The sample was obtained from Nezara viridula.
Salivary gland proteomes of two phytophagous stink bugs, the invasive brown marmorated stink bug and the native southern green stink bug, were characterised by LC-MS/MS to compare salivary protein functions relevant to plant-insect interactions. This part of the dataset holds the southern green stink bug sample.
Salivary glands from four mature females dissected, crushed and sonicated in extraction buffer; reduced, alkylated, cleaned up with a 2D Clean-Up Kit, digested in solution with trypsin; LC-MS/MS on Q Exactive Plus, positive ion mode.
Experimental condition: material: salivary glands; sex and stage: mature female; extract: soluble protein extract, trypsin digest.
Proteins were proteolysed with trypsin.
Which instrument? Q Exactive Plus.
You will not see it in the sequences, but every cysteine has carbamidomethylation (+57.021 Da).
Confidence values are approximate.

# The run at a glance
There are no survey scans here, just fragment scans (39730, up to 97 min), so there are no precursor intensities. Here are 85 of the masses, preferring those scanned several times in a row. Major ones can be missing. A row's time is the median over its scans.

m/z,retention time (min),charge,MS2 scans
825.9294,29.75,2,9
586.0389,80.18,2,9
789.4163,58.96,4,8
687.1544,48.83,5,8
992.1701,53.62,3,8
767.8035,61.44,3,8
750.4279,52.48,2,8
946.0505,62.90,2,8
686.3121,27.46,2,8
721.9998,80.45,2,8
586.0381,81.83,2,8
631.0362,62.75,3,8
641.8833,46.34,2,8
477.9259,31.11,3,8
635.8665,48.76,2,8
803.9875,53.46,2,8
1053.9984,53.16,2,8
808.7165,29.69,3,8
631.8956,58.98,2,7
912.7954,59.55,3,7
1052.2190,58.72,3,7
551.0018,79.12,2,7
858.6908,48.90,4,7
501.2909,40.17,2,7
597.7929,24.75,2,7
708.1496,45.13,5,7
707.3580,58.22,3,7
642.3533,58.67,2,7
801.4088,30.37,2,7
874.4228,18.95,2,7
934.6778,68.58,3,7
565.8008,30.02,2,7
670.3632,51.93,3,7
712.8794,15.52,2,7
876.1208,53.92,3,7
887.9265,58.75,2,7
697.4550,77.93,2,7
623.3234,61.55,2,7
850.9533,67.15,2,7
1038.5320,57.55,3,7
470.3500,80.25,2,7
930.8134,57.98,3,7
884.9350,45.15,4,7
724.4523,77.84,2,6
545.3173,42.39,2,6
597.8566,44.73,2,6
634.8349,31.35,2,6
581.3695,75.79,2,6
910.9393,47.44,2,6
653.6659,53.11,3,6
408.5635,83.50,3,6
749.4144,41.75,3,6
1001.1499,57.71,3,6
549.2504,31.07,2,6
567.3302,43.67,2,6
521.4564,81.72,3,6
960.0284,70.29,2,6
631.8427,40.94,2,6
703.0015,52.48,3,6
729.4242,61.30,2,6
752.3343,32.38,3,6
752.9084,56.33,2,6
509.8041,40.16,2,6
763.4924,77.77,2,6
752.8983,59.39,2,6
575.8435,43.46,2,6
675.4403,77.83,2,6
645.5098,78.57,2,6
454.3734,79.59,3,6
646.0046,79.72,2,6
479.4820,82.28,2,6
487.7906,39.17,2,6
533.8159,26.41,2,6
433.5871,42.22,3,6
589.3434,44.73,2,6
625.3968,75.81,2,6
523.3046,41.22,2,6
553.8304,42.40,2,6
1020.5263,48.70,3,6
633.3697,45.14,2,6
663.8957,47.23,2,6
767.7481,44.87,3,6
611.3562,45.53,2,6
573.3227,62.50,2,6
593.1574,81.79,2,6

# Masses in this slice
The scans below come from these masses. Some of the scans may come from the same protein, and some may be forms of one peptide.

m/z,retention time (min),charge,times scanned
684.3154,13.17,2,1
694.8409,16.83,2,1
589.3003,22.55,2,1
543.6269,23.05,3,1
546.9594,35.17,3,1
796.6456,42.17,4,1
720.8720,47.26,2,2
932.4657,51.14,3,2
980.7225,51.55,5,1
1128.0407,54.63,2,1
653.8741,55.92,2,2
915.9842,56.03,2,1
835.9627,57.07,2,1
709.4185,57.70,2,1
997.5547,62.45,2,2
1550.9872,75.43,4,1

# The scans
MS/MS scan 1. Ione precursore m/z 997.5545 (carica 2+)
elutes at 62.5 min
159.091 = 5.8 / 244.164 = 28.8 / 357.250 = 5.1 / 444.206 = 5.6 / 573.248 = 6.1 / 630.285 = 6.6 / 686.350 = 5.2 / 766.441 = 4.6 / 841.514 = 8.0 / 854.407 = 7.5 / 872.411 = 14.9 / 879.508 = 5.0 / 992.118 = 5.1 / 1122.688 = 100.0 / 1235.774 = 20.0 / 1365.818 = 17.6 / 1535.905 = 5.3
Fragment annotation:
| m/z | ion |
|---|---|
| 244.164 | y2 |
| 357.250 | y3 |
| 841.514 | y8 |
| 1122.688 | y11 |
| 1235.774 | y12 |
| 630.285 | b6 |
| 872.411 | b8 |
| 854.407 | b8-H2O |
| 159.091 | imm W |
Shortlist:
1. WSGEGLELPIAGLNSILPK: 90%

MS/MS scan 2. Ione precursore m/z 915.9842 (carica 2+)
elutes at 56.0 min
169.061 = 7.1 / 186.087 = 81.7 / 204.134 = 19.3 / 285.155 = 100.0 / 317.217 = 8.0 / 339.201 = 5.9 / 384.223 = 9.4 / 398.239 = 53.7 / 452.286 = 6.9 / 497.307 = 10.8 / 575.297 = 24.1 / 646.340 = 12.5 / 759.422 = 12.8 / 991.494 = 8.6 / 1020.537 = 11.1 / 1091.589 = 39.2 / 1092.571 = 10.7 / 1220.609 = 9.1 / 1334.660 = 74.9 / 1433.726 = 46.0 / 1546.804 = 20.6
Fragment annotation:
| m/z | ion |
|---|---|
| 204.134 | y2 |
| 317.217 | y3 |
| 575.297 | y5 |
| 646.340 | y6 |
| 759.422 | y7 |
| 1020.537 | y9 |
| 1220.609 | y11 |
| 1334.660 | y12 |
| 1433.726 | y13 |
| 1546.804 | y14 |
| 186.087 | b2 |
| 285.155 | b3 |
| 398.239 | b4 |
| 497.307 | b5 |
| 169.061 | b2-NH3 |
Shortlist:
1. ANVLVNEANFLAEEIGK: 99%

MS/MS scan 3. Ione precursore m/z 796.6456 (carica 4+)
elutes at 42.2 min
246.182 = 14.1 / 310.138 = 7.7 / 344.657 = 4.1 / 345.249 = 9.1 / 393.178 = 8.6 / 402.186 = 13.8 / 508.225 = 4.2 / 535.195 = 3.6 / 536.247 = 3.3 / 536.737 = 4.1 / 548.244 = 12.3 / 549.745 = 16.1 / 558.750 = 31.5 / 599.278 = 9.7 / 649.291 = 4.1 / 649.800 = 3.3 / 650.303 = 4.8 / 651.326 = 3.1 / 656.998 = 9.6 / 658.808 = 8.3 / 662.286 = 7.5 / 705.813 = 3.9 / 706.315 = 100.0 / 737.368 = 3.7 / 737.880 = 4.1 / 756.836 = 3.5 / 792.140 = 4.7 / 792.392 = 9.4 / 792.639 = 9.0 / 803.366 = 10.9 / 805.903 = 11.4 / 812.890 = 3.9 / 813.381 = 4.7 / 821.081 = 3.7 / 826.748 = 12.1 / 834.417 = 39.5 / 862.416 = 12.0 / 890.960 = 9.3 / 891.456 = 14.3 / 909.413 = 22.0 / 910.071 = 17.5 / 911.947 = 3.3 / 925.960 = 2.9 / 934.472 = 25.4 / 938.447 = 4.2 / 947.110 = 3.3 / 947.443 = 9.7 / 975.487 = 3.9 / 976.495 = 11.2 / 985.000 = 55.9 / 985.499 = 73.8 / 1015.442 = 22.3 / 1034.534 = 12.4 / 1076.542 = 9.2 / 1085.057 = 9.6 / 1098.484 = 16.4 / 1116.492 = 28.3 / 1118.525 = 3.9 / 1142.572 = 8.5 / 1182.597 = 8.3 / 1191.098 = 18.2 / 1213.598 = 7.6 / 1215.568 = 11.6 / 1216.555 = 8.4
Fragment annotation:
| m/z | ion |
|---|---|
| 246.182 | y2 |
| 345.249 | y3 |
| 975.487 | y8 |
| 1076.542 | y9 |
| 1213.598 | y10 |
| 805.903 | y13++ |
| 834.417 | y14++ |
| 890.960 | y15++ |
| 934.472 | y16++ |
| 985.000 | y17++ |
| 656.998 | y17+++ |
| 1034.534 | y18++ |
| 1085.057 | y19++ |
| 1142.572 | y20++ |
| 1191.098 | y21++ |
| 826.748 | y22+++ |
| 548.244 | b4 |
| 649.291 | b5 |
| 706.315 | b6 |
| 803.366 | b7 |
| 402.186 | b7++ |
| 1015.442 | b9 |
| 508.225 | b9++ |
| 1116.492 | b10 |
| 558.750 | b10++ |
| 1215.568 | b11 |
| 658.808 | b12++ |
| 909.413 | b24+++ |
| 947.110 | b25+++ |
| 925.960 | y16-NH3++ |
| 976.495 | y17-NH3++ |
| 344.657 | b6-H2O++ |
| 393.178 | b7-H2O++ |
| 1098.484 | b10-H2O |
| 549.745 | b10-H2O++ |
| 599.278 | b11-H2O++ |
| 649.800 | b12-H2O++ |
| 792.140 | precursor-H2O++++ |
| 792.392 | precursor-NH3++++ |
| 310.138 | internal PPD |
| 650.303 | b12-H2O++ isotope |
| 792.639 | precursor-NH3++++ isotope |
| 891.456 | y15++ isotope |
| 947.443 | b25+++ isotope |
| 985.499 | y17++ isotope |
Shortlist:
1. RFEDTGPPDTVTSLGHFLHTCQNDIVVK: 99%

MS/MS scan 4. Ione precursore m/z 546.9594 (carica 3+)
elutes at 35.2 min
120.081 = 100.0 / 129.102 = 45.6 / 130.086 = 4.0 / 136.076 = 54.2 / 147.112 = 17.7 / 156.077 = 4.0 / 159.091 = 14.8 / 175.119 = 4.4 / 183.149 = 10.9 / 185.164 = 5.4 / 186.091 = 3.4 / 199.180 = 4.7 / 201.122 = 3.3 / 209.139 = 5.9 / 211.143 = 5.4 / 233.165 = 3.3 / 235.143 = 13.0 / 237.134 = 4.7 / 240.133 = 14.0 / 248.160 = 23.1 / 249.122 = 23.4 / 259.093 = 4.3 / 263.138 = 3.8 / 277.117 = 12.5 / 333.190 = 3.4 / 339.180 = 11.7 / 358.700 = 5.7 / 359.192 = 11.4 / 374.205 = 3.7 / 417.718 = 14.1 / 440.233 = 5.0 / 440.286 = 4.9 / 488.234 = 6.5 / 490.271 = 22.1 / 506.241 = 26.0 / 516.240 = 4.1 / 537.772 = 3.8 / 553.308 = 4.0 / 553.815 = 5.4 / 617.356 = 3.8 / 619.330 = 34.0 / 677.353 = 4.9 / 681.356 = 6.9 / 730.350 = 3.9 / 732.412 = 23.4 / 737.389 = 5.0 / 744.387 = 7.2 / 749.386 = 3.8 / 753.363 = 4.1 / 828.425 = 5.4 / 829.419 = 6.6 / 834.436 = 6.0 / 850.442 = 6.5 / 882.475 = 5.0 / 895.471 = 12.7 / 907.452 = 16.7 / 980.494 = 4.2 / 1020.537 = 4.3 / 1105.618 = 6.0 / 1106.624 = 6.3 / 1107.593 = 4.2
Fragment annotation:
| m/z | ion |
|---|---|
| 147.112 | y1 |
| 248.160 | y2 |
| 506.241 | y4 |
| 619.330 | y5 |
| 732.412 | y6 |
| 895.471 | y7 |
| 1105.618 | y9 |
| 553.308 | y9++ |
| 617.356 | y10++ |
| 277.117 | b2 |
| 744.387 | b6 |
| 907.452 | b7 |
| 1020.537 | b8 |
| 129.102 | y1-H2O |
| 130.086 | y1-NH3 |
| 359.192 | y3-H2O |
| 488.234 | y4-H2O |
| 737.389 | y12-H2O++ |
| 516.240 | b4-H2O |
| 249.122 | a2 |
| 183.149 | internal PI-CO |
| 211.143 | internal PI |
| 259.093 | internal EE |
| 374.205 | internal PIY |
| 120.081 | imm F |
| 136.076 | imm Y |
| 553.815 | y9++ isotope |
| 1106.624 | y9 isotope |
Shortlist:
1. FEEKPIYLIEETK: 99%

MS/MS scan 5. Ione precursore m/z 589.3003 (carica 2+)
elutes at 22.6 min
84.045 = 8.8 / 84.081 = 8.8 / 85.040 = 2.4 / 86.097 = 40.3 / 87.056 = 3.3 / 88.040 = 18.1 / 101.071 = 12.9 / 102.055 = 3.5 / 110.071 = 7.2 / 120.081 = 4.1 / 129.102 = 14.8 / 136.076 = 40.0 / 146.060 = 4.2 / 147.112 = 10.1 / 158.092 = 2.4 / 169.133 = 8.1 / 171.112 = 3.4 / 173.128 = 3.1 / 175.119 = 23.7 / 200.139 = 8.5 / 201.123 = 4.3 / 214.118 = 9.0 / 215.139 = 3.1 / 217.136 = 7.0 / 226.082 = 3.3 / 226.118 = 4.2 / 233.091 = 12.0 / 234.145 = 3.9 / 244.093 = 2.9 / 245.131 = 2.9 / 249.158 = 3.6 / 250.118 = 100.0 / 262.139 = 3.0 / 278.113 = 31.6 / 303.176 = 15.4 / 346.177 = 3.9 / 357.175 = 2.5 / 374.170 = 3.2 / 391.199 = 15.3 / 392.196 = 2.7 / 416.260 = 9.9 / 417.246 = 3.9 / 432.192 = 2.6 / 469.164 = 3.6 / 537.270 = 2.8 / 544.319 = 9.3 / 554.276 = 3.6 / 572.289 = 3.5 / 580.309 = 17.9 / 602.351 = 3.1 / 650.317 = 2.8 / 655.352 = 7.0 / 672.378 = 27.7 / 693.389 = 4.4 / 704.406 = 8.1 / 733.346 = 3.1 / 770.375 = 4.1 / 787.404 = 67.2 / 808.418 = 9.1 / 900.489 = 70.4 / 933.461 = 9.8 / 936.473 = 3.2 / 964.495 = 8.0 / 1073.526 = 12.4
Fragment annotation:
| m/z | ion |
|---|---|
| 175.119 | y1 |
| 303.176 | y2 |
| 416.260 | y3 |
| 544.319 | y4 |
| 672.378 | y5 |
| 787.404 | y6 |
| 900.489 | y7 |
| 278.113 | b2 |
| 391.199 | b3 |
| 158.092 | y1-NH3 |
| 655.352 | y5-NH3 |
| 770.375 | y6-NH3 |
| 374.170 | b3-NH3 |
| 87.056 | a1 |
| 250.118 | a2 |
| 244.093 | internal DQ |
| 357.175 | internal LDQ |
| 84.045 | imm Q-NH3 |
| 86.097 | imm L/I |
| 88.040 | imm D |
| 101.071 | imm Q |
| 136.076 | imm Y |
Shortlist:
1. NYLDQQIQR: 99%

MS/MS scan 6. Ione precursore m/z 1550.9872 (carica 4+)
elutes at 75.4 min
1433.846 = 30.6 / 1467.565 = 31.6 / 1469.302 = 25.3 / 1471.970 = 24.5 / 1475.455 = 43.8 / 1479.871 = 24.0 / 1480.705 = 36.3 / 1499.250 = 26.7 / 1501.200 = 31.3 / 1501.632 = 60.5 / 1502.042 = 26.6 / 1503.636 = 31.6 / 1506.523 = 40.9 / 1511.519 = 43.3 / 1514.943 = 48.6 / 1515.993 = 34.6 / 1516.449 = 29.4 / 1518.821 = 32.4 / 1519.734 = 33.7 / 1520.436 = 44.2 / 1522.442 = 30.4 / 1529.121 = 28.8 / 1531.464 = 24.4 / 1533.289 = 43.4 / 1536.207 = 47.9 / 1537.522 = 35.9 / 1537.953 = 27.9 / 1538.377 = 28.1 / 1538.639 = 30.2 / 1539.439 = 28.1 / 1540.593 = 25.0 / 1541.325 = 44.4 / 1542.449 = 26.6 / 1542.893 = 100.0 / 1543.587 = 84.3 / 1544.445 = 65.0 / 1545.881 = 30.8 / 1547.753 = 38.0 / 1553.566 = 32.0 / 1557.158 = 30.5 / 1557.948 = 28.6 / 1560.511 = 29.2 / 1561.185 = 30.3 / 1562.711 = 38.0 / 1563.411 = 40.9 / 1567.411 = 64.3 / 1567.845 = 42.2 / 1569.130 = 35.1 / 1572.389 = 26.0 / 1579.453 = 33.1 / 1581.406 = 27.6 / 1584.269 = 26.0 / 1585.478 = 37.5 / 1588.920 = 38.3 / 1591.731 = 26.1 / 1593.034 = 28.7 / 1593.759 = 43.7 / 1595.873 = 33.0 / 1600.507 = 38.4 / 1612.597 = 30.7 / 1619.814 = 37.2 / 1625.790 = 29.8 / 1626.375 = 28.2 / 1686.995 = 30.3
Fragment annotation: none made
Shortlist: no confident match

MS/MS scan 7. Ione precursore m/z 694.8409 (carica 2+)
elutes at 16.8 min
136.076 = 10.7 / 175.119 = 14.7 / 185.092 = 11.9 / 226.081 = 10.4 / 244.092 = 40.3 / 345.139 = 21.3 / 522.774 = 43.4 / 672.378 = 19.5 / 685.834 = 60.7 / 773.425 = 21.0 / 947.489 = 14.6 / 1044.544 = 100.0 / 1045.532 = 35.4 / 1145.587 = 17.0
Fragment annotation:
| m/z | ion |
|---|---|
| 175.119 | y1 |
| 672.378 | y6 |
| 773.425 | y7 |
| 947.489 | y9 |
| 1044.544 | y10 |
| 522.774 | y10++ |
| 1145.587 | y11 |
| 244.092 | b2 |
| 345.139 | b3 |
| 226.081 | b2-H2O |
| 685.834 | precursor-H2O++ |
| 185.092 | internal PS |
Shortlist:
1. QDTPSSTGINNVR: 99%

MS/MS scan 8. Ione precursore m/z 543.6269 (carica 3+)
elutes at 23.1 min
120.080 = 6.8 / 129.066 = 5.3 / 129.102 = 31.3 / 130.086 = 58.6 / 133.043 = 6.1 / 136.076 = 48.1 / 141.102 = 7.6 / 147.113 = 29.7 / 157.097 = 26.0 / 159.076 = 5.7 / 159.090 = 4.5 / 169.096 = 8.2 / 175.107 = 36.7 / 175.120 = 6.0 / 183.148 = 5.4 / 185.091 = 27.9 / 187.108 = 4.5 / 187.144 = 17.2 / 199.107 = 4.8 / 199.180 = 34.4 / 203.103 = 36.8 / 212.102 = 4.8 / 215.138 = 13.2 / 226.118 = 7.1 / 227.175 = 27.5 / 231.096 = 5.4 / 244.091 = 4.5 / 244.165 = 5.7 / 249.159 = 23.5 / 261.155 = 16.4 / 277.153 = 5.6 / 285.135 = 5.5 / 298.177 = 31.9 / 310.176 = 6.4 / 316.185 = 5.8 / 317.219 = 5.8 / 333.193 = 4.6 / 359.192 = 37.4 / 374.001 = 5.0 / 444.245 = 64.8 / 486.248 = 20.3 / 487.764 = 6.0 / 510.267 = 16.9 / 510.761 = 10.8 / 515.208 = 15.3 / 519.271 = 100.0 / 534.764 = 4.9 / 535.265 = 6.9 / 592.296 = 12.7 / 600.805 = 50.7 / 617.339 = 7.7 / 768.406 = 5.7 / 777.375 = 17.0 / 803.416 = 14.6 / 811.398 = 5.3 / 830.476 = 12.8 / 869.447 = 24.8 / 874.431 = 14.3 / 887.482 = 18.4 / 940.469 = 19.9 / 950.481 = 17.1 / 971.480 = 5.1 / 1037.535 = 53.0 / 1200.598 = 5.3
Fragment annotation:
| m/z | ion |
|---|---|
| 147.113 | y1 |
| 261.155 | y2 |
| 768.406 | y6 |
| 869.447 | y7 |
| 1037.535 | y9 |
| 519.271 | y9++ |
| 1200.598 | y10 |
| 600.805 | y10++ |
| 203.103 | b2 |
| 316.185 | b3 |
| 129.102 | y1-H2O |
| 130.086 | y1-NH3 |
| 510.267 | y9-H2O++ |
| 510.761 | y9-NH3++ |
| 185.091 | b2-H2O |
| 298.177 | b3-H2O |
| 175.107 | a2 |
| 141.102 | internal PA-CO |
| 169.096 | internal PA |
| 187.144 | internal TI-CO |
| 199.180 | internal II-CO |
| 215.138 | internal TI |
| 227.175 | internal II |
| 231.096 | internal TE |
| 249.159 | internal IY-CO |
| 277.153 | internal IY |
| 136.076 | imm Y |
Shortlist:
1. TTIIYPATEQHINK: 99%

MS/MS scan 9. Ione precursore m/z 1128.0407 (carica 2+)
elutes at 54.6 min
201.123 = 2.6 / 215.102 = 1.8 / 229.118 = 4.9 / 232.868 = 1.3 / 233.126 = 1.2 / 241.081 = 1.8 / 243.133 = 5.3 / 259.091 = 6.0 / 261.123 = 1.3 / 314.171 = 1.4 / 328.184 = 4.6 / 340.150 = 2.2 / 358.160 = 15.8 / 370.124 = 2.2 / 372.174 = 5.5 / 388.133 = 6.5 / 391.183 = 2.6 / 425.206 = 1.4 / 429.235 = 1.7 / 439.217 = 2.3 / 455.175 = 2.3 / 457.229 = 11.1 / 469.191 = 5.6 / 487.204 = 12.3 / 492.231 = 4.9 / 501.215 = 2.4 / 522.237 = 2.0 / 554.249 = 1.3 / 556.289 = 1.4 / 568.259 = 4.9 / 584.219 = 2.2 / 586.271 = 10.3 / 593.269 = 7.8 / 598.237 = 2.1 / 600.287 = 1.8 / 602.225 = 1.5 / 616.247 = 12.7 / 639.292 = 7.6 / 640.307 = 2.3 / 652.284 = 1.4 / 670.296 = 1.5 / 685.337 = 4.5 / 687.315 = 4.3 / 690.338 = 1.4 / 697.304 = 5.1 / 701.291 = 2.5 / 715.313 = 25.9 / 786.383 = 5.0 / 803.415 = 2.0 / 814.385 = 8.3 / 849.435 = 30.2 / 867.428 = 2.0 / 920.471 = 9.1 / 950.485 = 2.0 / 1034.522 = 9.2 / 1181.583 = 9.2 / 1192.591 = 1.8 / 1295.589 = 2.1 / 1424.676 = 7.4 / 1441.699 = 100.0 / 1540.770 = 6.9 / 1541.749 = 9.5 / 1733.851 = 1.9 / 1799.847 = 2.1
Fragment annotation:
| m/z | ion |
|---|---|
| 391.183 | y3 |
| 492.231 | y4 |
| 639.292 | y5 |
| 849.435 | y7 |
| 920.471 | y8 |
| 1034.522 | y9 |
| 1181.583 | y10 |
| 1441.699 | y12 |
| 1540.770 | y13 |
| 215.102 | b2 |
| 328.184 | b3 |
| 457.229 | b4 |
| 586.271 | b5 |
| 715.313 | b6 |
| 814.385 | b7 |
| 1424.676 | y12-NH3 |
| 439.217 | b4-H2O |
| 568.259 | b5-H2O |
| 697.304 | b6-H2O |
| 429.235 | a4 |
| 687.315 | a6 |
| 786.383 | a7 |
| 201.123 | internal DL-CO |
| 229.118 | internal DL |
| 233.126 | internal PY-CO |
| 241.081 | internal EE-H2O |
| 243.133 | internal LE |
| 259.091 | internal EE |
| 261.123 | internal PY |
| 340.150 | internal DLE-H2O |
| 358.160 | internal DLE |
| 370.124 | internal EEE-H2O |
| 372.174 | internal LEE |
| 388.133 | internal EEE |
| 487.204 | internal DLEE |
| 501.215 | internal LEEE |
| 522.237 | internal PYFN |
| 593.269 | internal PYFNA |
Shortlist:
1. VDLEEEVPYFNAPIFTEDK: 99%

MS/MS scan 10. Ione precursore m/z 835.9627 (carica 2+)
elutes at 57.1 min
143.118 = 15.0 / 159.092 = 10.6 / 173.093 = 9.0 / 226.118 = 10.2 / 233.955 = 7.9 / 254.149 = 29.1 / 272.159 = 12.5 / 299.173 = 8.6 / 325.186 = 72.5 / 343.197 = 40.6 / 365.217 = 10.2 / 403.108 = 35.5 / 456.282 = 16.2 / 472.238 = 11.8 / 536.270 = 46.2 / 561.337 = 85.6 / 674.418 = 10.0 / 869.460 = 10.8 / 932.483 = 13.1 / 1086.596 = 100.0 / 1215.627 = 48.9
Fragment annotation:
| m/z | ion |
|---|---|
| 365.217 | y3 |
| 561.337 | y5 |
| 674.418 | y6 |
| 1086.596 | y9 |
| 1215.627 | y10 |
| 272.159 | b3 |
| 343.197 | b4 |
| 456.282 | b5 |
| 254.149 | b3-H2O |
| 325.186 | b4-H2O |
| 143.118 | a2 |
| 173.093 | internal TA |
| 159.092 | imm W |
Shortlist:
1. GITAIEPEWLPVFAK: 99%

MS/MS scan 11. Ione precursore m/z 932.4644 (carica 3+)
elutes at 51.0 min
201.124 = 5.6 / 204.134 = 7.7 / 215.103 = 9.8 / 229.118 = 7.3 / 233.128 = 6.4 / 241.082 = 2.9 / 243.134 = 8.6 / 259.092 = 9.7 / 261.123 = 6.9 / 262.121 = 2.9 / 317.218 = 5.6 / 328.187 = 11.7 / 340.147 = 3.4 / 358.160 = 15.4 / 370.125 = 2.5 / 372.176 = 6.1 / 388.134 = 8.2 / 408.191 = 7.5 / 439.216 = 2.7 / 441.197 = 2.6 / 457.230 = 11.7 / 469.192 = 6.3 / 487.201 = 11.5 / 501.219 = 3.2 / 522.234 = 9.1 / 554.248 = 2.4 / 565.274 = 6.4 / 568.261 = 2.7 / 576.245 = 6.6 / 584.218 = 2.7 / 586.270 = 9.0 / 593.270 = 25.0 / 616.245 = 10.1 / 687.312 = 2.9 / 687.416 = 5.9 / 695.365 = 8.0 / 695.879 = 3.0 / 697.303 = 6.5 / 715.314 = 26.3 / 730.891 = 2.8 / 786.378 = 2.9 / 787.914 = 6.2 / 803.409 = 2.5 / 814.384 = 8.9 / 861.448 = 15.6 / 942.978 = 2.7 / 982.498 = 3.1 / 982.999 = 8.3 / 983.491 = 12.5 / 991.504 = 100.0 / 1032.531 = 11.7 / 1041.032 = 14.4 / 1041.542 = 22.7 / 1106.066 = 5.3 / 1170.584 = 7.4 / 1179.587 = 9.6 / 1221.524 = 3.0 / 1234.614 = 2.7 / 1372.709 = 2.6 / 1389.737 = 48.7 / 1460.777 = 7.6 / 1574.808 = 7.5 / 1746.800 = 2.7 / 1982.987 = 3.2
Against scan 9, the neutral mass is about 540.30 Da heavier. Recurring here: scan 9's b2, b3, b4, b5, b6 and b7. Shifted by that mass: that scan's y4 to 1032.531 (y9 here), y7 to 1389.737 (y12 here), y8 to 1460.777 (y13 here), y9 to 1574.808 (y14 here).
Fragment annotation:
| m/z | ion |
|---|---|
| 204.134 | y2 |
| 317.218 | y3 |
| 687.416 | y6 |
| 1032.531 | y9 |
| 1389.737 | y12 |
| 1460.777 | y13 |
| 730.891 | y13++ |
| 1574.808 | y14 |
| 787.914 | y14++ |
| 861.448 | y15++ |
| 942.978 | y16++ |
| 991.504 | y17++ |
| 1041.032 | y18++ |
| 1234.614 | y21++ |
| 215.103 | b2 |
| 328.187 | b3 |
| 457.230 | b4 |
| 586.270 | b5 |
| 715.314 | b6 |
| 814.384 | b7 |
| 1372.709 | y12-NH3 |
| 982.498 | y17-H2O++ |
| 982.999 | y17-NH3++ |
| 439.216 | b4-H2O |
| 568.261 | b5-H2O |
| 697.303 | b6-H2O |
| 201.124 | internal DL-CO |
| 229.118 | internal DL |
| 233.128 | internal PY-CO |
| 241.082 | internal EE-H2O |
| 243.134 | internal LE |
| 259.092 | internal EE |
| 261.123 | internal PY |
| 262.121 | internal FN |
| 358.160 | internal DLE |
| 370.125 | internal EEE-H2O |
| 372.176 | internal LEE |
| 388.134 | internal EEE |
| 408.191 | internal PYF |
| 487.201 | internal DLEE |
| 501.219 | internal LEEE |
| 522.234 | internal PYFN |
| 593.270 | internal PYFNA |
| 1041.542 | y18++ isotope |
Shortlist:
1. VDLEEEVPYFNAPIFTEDKNQIGK: 99%

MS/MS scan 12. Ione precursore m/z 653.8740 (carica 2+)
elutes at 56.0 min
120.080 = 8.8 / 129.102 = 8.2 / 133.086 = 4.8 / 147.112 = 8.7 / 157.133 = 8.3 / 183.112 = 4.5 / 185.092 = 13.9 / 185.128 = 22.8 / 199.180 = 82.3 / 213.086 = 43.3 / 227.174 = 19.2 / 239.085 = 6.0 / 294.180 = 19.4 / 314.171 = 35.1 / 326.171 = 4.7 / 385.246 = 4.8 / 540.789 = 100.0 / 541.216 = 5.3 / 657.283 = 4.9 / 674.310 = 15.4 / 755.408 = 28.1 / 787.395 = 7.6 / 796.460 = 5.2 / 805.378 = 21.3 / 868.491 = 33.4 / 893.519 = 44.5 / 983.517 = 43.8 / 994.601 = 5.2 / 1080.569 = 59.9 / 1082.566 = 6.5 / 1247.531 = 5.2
Fragment annotation:
| m/z | ion |
|---|---|
| 147.112 | y1 |
| 294.180 | y2 |
| 755.408 | y6 |
| 868.491 | y7 |
| 983.517 | y8 |
| 1080.569 | y9 |
| 540.789 | y9++ |
| 227.174 | b2 |
| 129.102 | y1-H2O |
| 199.180 | a2 |
| 185.092 | internal PD-CO |
| 213.086 | internal PD |
| 326.171 | internal IPD |
| 674.310 | internal PDLSNF |
| 120.080 | imm F |
Shortlist:
1. IIPDLSNFIFK: 99%

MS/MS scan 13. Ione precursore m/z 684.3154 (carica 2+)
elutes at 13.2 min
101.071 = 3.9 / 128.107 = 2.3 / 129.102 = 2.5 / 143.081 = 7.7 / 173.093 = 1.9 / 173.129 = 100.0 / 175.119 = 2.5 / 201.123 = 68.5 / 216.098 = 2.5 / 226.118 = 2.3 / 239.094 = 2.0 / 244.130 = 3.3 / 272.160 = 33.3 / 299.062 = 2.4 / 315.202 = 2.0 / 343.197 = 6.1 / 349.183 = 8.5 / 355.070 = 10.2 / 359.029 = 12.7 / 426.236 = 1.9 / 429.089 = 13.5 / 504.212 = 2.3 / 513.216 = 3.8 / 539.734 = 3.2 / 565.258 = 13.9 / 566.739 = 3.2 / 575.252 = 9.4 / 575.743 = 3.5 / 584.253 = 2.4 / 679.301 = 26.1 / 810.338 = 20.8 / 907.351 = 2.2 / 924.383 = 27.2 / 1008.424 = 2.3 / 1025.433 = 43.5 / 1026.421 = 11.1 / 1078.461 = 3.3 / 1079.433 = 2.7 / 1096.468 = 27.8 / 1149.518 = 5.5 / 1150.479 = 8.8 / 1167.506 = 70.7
Fragment annotation:
| m/z | ion |
|---|---|
| 175.119 | y1 |
| 349.183 | y3 |
| 565.258 | y5 |
| 679.301 | y6 |
| 810.338 | y7 |
| 924.383 | y8 |
| 1025.433 | y9 |
| 513.216 | y9++ |
| 1096.468 | y10 |
| 1167.506 | y11 |
| 584.253 | y11++ |
| 201.123 | b2 |
| 272.160 | b3 |
| 343.197 | b4 |
| 907.351 | y8-NH3 |
| 504.212 | y9-H2O++ |
| 1078.461 | y10-H2O |
| 1079.433 | y10-NH3 |
| 539.734 | y10-H2O++ |
| 1150.479 | y11-NH3 |
| 575.252 | y11-H2O++ |
| 575.743 | y11-NH3++ |
| 426.236 | b5-H2O |
| 173.129 | a2 |
| 315.202 | a4 |
| 143.081 | internal AA |
| 173.093 | internal AT |
| 216.098 | internal TN |
| 226.118 | internal AAT-H2O |
| 244.130 | internal AAT |
Shortlist:
1. TVAATNMNSESSR: 99%

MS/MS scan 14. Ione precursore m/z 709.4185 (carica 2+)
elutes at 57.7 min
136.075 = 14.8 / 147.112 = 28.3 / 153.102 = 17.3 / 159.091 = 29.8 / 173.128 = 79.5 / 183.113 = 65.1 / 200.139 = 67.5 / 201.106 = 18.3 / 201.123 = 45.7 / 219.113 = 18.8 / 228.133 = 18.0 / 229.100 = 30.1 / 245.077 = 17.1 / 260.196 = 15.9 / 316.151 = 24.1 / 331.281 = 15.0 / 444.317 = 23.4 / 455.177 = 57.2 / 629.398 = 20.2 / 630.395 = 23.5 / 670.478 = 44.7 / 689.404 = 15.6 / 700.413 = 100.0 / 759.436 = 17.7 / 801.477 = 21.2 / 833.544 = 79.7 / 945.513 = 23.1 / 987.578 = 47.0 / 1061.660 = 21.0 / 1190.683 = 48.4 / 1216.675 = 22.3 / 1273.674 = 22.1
Fragment annotation:
| m/z | ion |
|---|---|
| 147.112 | y1 |
| 260.196 | y2 |
| 444.317 | y4 |
| 670.478 | y6 |
| 833.544 | y7 |
| 1061.660 | y9 |
| 1190.683 | y10 |
| 228.133 | b2 |
| 455.177 | b4-NH3 |
| 200.139 | a2 |
| 700.413 | precursor-H2O++ |
| 245.077 | internal ED |
| 136.075 | imm Y |
Shortlist:
1. QVEDLYLLALIK: 99%

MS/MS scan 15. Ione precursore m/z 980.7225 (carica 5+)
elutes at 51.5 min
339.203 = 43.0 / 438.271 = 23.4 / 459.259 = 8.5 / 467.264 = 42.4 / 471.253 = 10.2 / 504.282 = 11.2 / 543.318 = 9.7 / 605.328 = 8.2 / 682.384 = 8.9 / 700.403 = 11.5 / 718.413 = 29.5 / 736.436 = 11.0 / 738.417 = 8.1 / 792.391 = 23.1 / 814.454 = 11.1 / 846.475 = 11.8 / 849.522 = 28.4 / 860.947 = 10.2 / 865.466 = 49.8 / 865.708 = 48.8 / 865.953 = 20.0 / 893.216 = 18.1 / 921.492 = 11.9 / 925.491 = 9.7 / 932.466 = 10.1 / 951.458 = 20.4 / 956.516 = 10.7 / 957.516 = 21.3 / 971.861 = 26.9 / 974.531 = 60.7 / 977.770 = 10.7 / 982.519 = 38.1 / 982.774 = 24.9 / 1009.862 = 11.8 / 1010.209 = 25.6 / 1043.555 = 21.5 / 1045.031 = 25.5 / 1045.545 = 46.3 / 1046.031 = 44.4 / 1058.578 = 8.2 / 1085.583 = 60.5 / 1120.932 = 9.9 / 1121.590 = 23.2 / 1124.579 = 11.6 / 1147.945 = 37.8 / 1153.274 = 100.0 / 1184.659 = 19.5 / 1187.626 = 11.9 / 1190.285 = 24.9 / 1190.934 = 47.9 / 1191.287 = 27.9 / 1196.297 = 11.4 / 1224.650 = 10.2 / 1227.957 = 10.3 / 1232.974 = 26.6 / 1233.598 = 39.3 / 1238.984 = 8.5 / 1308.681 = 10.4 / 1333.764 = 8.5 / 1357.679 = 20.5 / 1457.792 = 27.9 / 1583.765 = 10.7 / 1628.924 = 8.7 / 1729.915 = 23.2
Fragment annotation: none made
Shortlist: no confident match

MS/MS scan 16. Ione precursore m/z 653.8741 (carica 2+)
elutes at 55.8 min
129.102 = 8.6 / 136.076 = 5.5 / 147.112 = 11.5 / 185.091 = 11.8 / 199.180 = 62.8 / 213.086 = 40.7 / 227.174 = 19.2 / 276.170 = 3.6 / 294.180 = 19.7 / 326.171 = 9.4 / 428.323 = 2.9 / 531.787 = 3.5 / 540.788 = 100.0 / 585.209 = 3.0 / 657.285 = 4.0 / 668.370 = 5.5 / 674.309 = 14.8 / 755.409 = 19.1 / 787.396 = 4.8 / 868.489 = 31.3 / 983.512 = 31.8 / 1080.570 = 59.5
The same precursor as scan 12 and at about the same time. Recurring here: that scan's b2, y1, y2, y6, y7, y8, y9 and y9++.
Fragment annotation:
| m/z | ion |
|---|---|
| 147.112 | y1 |
| 294.180 | y2 |
| 668.370 | y5 |
| 755.409 | y6 |
| 868.489 | y7 |
| 983.512 | y8 |
| 1080.570 | y9 |
| 540.788 | y9++ |
| 227.174 | b2 |
| 129.102 | y1-H2O |
| 276.170 | y2-H2O |
| 531.787 | y9-H2O++ |
| 199.180 | a2 |
| 185.091 | internal PD-CO |
| 213.086 | internal PD |
| 326.171 | internal IPD |
| 674.309 | internal PDLSNF |
Shortlist:
1. IIPDLSNFIFK: 99%

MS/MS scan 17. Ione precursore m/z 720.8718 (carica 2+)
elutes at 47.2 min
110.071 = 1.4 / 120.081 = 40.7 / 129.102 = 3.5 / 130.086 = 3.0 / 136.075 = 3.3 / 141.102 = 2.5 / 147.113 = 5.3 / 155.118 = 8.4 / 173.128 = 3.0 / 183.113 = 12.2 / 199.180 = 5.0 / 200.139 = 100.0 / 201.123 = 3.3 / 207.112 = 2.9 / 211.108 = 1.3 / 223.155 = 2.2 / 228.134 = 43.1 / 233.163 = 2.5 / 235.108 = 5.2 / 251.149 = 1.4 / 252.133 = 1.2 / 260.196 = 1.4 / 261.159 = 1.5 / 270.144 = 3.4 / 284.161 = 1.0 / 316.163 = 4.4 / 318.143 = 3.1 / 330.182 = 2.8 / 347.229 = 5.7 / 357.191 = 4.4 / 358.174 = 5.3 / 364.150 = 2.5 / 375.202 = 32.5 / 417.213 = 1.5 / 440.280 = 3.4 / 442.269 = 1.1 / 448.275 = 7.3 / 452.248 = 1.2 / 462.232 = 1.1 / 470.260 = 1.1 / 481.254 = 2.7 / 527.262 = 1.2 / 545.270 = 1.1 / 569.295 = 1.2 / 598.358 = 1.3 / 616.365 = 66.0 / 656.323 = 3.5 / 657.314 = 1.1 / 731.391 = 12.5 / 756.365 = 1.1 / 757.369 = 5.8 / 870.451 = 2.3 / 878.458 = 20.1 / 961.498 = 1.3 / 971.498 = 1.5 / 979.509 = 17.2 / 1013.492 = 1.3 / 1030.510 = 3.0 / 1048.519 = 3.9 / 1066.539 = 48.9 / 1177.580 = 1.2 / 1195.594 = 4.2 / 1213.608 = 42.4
Fragment annotation: none made
Shortlist: unassigned
Part of the spectrum fits: MGNAVSPVIEMTESNGEYTLTSSSTFK (4+, m/z 720.84): y1 147.113, y5 569.295, y6 656.323, b8 756.365, y7 757.369, y8 870.451

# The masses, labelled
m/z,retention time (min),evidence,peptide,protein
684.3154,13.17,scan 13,TVAATNMNSESSR,Kinesin-like protein KIF13A (A0A9P0HU74)
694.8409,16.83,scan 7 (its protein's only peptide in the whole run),QDTPSSTGINNVR,Rabenosyn-5 (A0A9P0E7V4) (rests on one peptide)
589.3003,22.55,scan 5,NYLDQQIQR,Kinesin-like protein KIF13A (A0A9P0HU74)
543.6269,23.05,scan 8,TTIIYPATEQHINK,m7GpppX diphosphatase (A0A9P0H0J9)
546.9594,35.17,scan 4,FEEKPIYLIEETK,m7GpppX diphosphatase (A0A9P0H0J9)
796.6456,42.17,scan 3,RFEDTGPPDTVTSLGHFLHTCQNDIVVK,H/ACA ribonucleoprotein complex subunit (A0A9P0MLR9)
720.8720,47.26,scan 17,unlabelled,-
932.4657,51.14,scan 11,VDLEEEVPYFNAPIFTEDKNQIGK,H/ACA ribonucleoprotein complex subunit (A0A9P0MLR9)
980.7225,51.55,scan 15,unlabelled,-
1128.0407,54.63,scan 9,VDLEEEVPYFNAPIFTEDK,H/ACA ribonucleoprotein complex subunit (A0A9P0MLR9)
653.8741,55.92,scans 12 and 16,IIPDLSNFIFK,m7GpppX diphosphatase (A0A9P0H0J9)
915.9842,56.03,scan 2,ANVLVNEANFLAEEIGK,Kinesin-like protein KIF13A (A0A9P0HU74)
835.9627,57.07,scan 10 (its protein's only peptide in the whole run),GITAIEPEWLPVFAK,RNA helicase (A0A9P0GWV1) (rests on one peptide)
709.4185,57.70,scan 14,QVEDLYLLALIK,m7GpppX diphosphatase (A0A9P0H0J9)
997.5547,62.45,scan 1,WSGEGLELPIAGLNSILPK,Kinesin-like protein KIF13A (A0A9P0HU74)
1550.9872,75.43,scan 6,unlabelled,-

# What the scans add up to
- Scans 1, 2, 5 and 13: 4 peptides of Kinesin-like protein KIF13A (NEZAVI_LOCUS15432, A0A9P0HU74). These scans cover residues 206-218, 674-690, 1089-1097 and 1172-1190 of its 1775 residues.
- Scans 3, 9 and 11: 3 peptides of H/ACA ribonucleoprotein complex subunit (NEZAVI_LOCUS9712, A0A9P0MLR9). These scans cover residues 27-78 of its 207 residues.
- Scans 4, 8, 12, 14 and 16: 4 peptides of m7GpppX diphosphatase (NEZAVI_LOCUS236, A0A9P0H0J9). These scans cover residues 53-63, 137-163 and 220-231 of its 352 residues.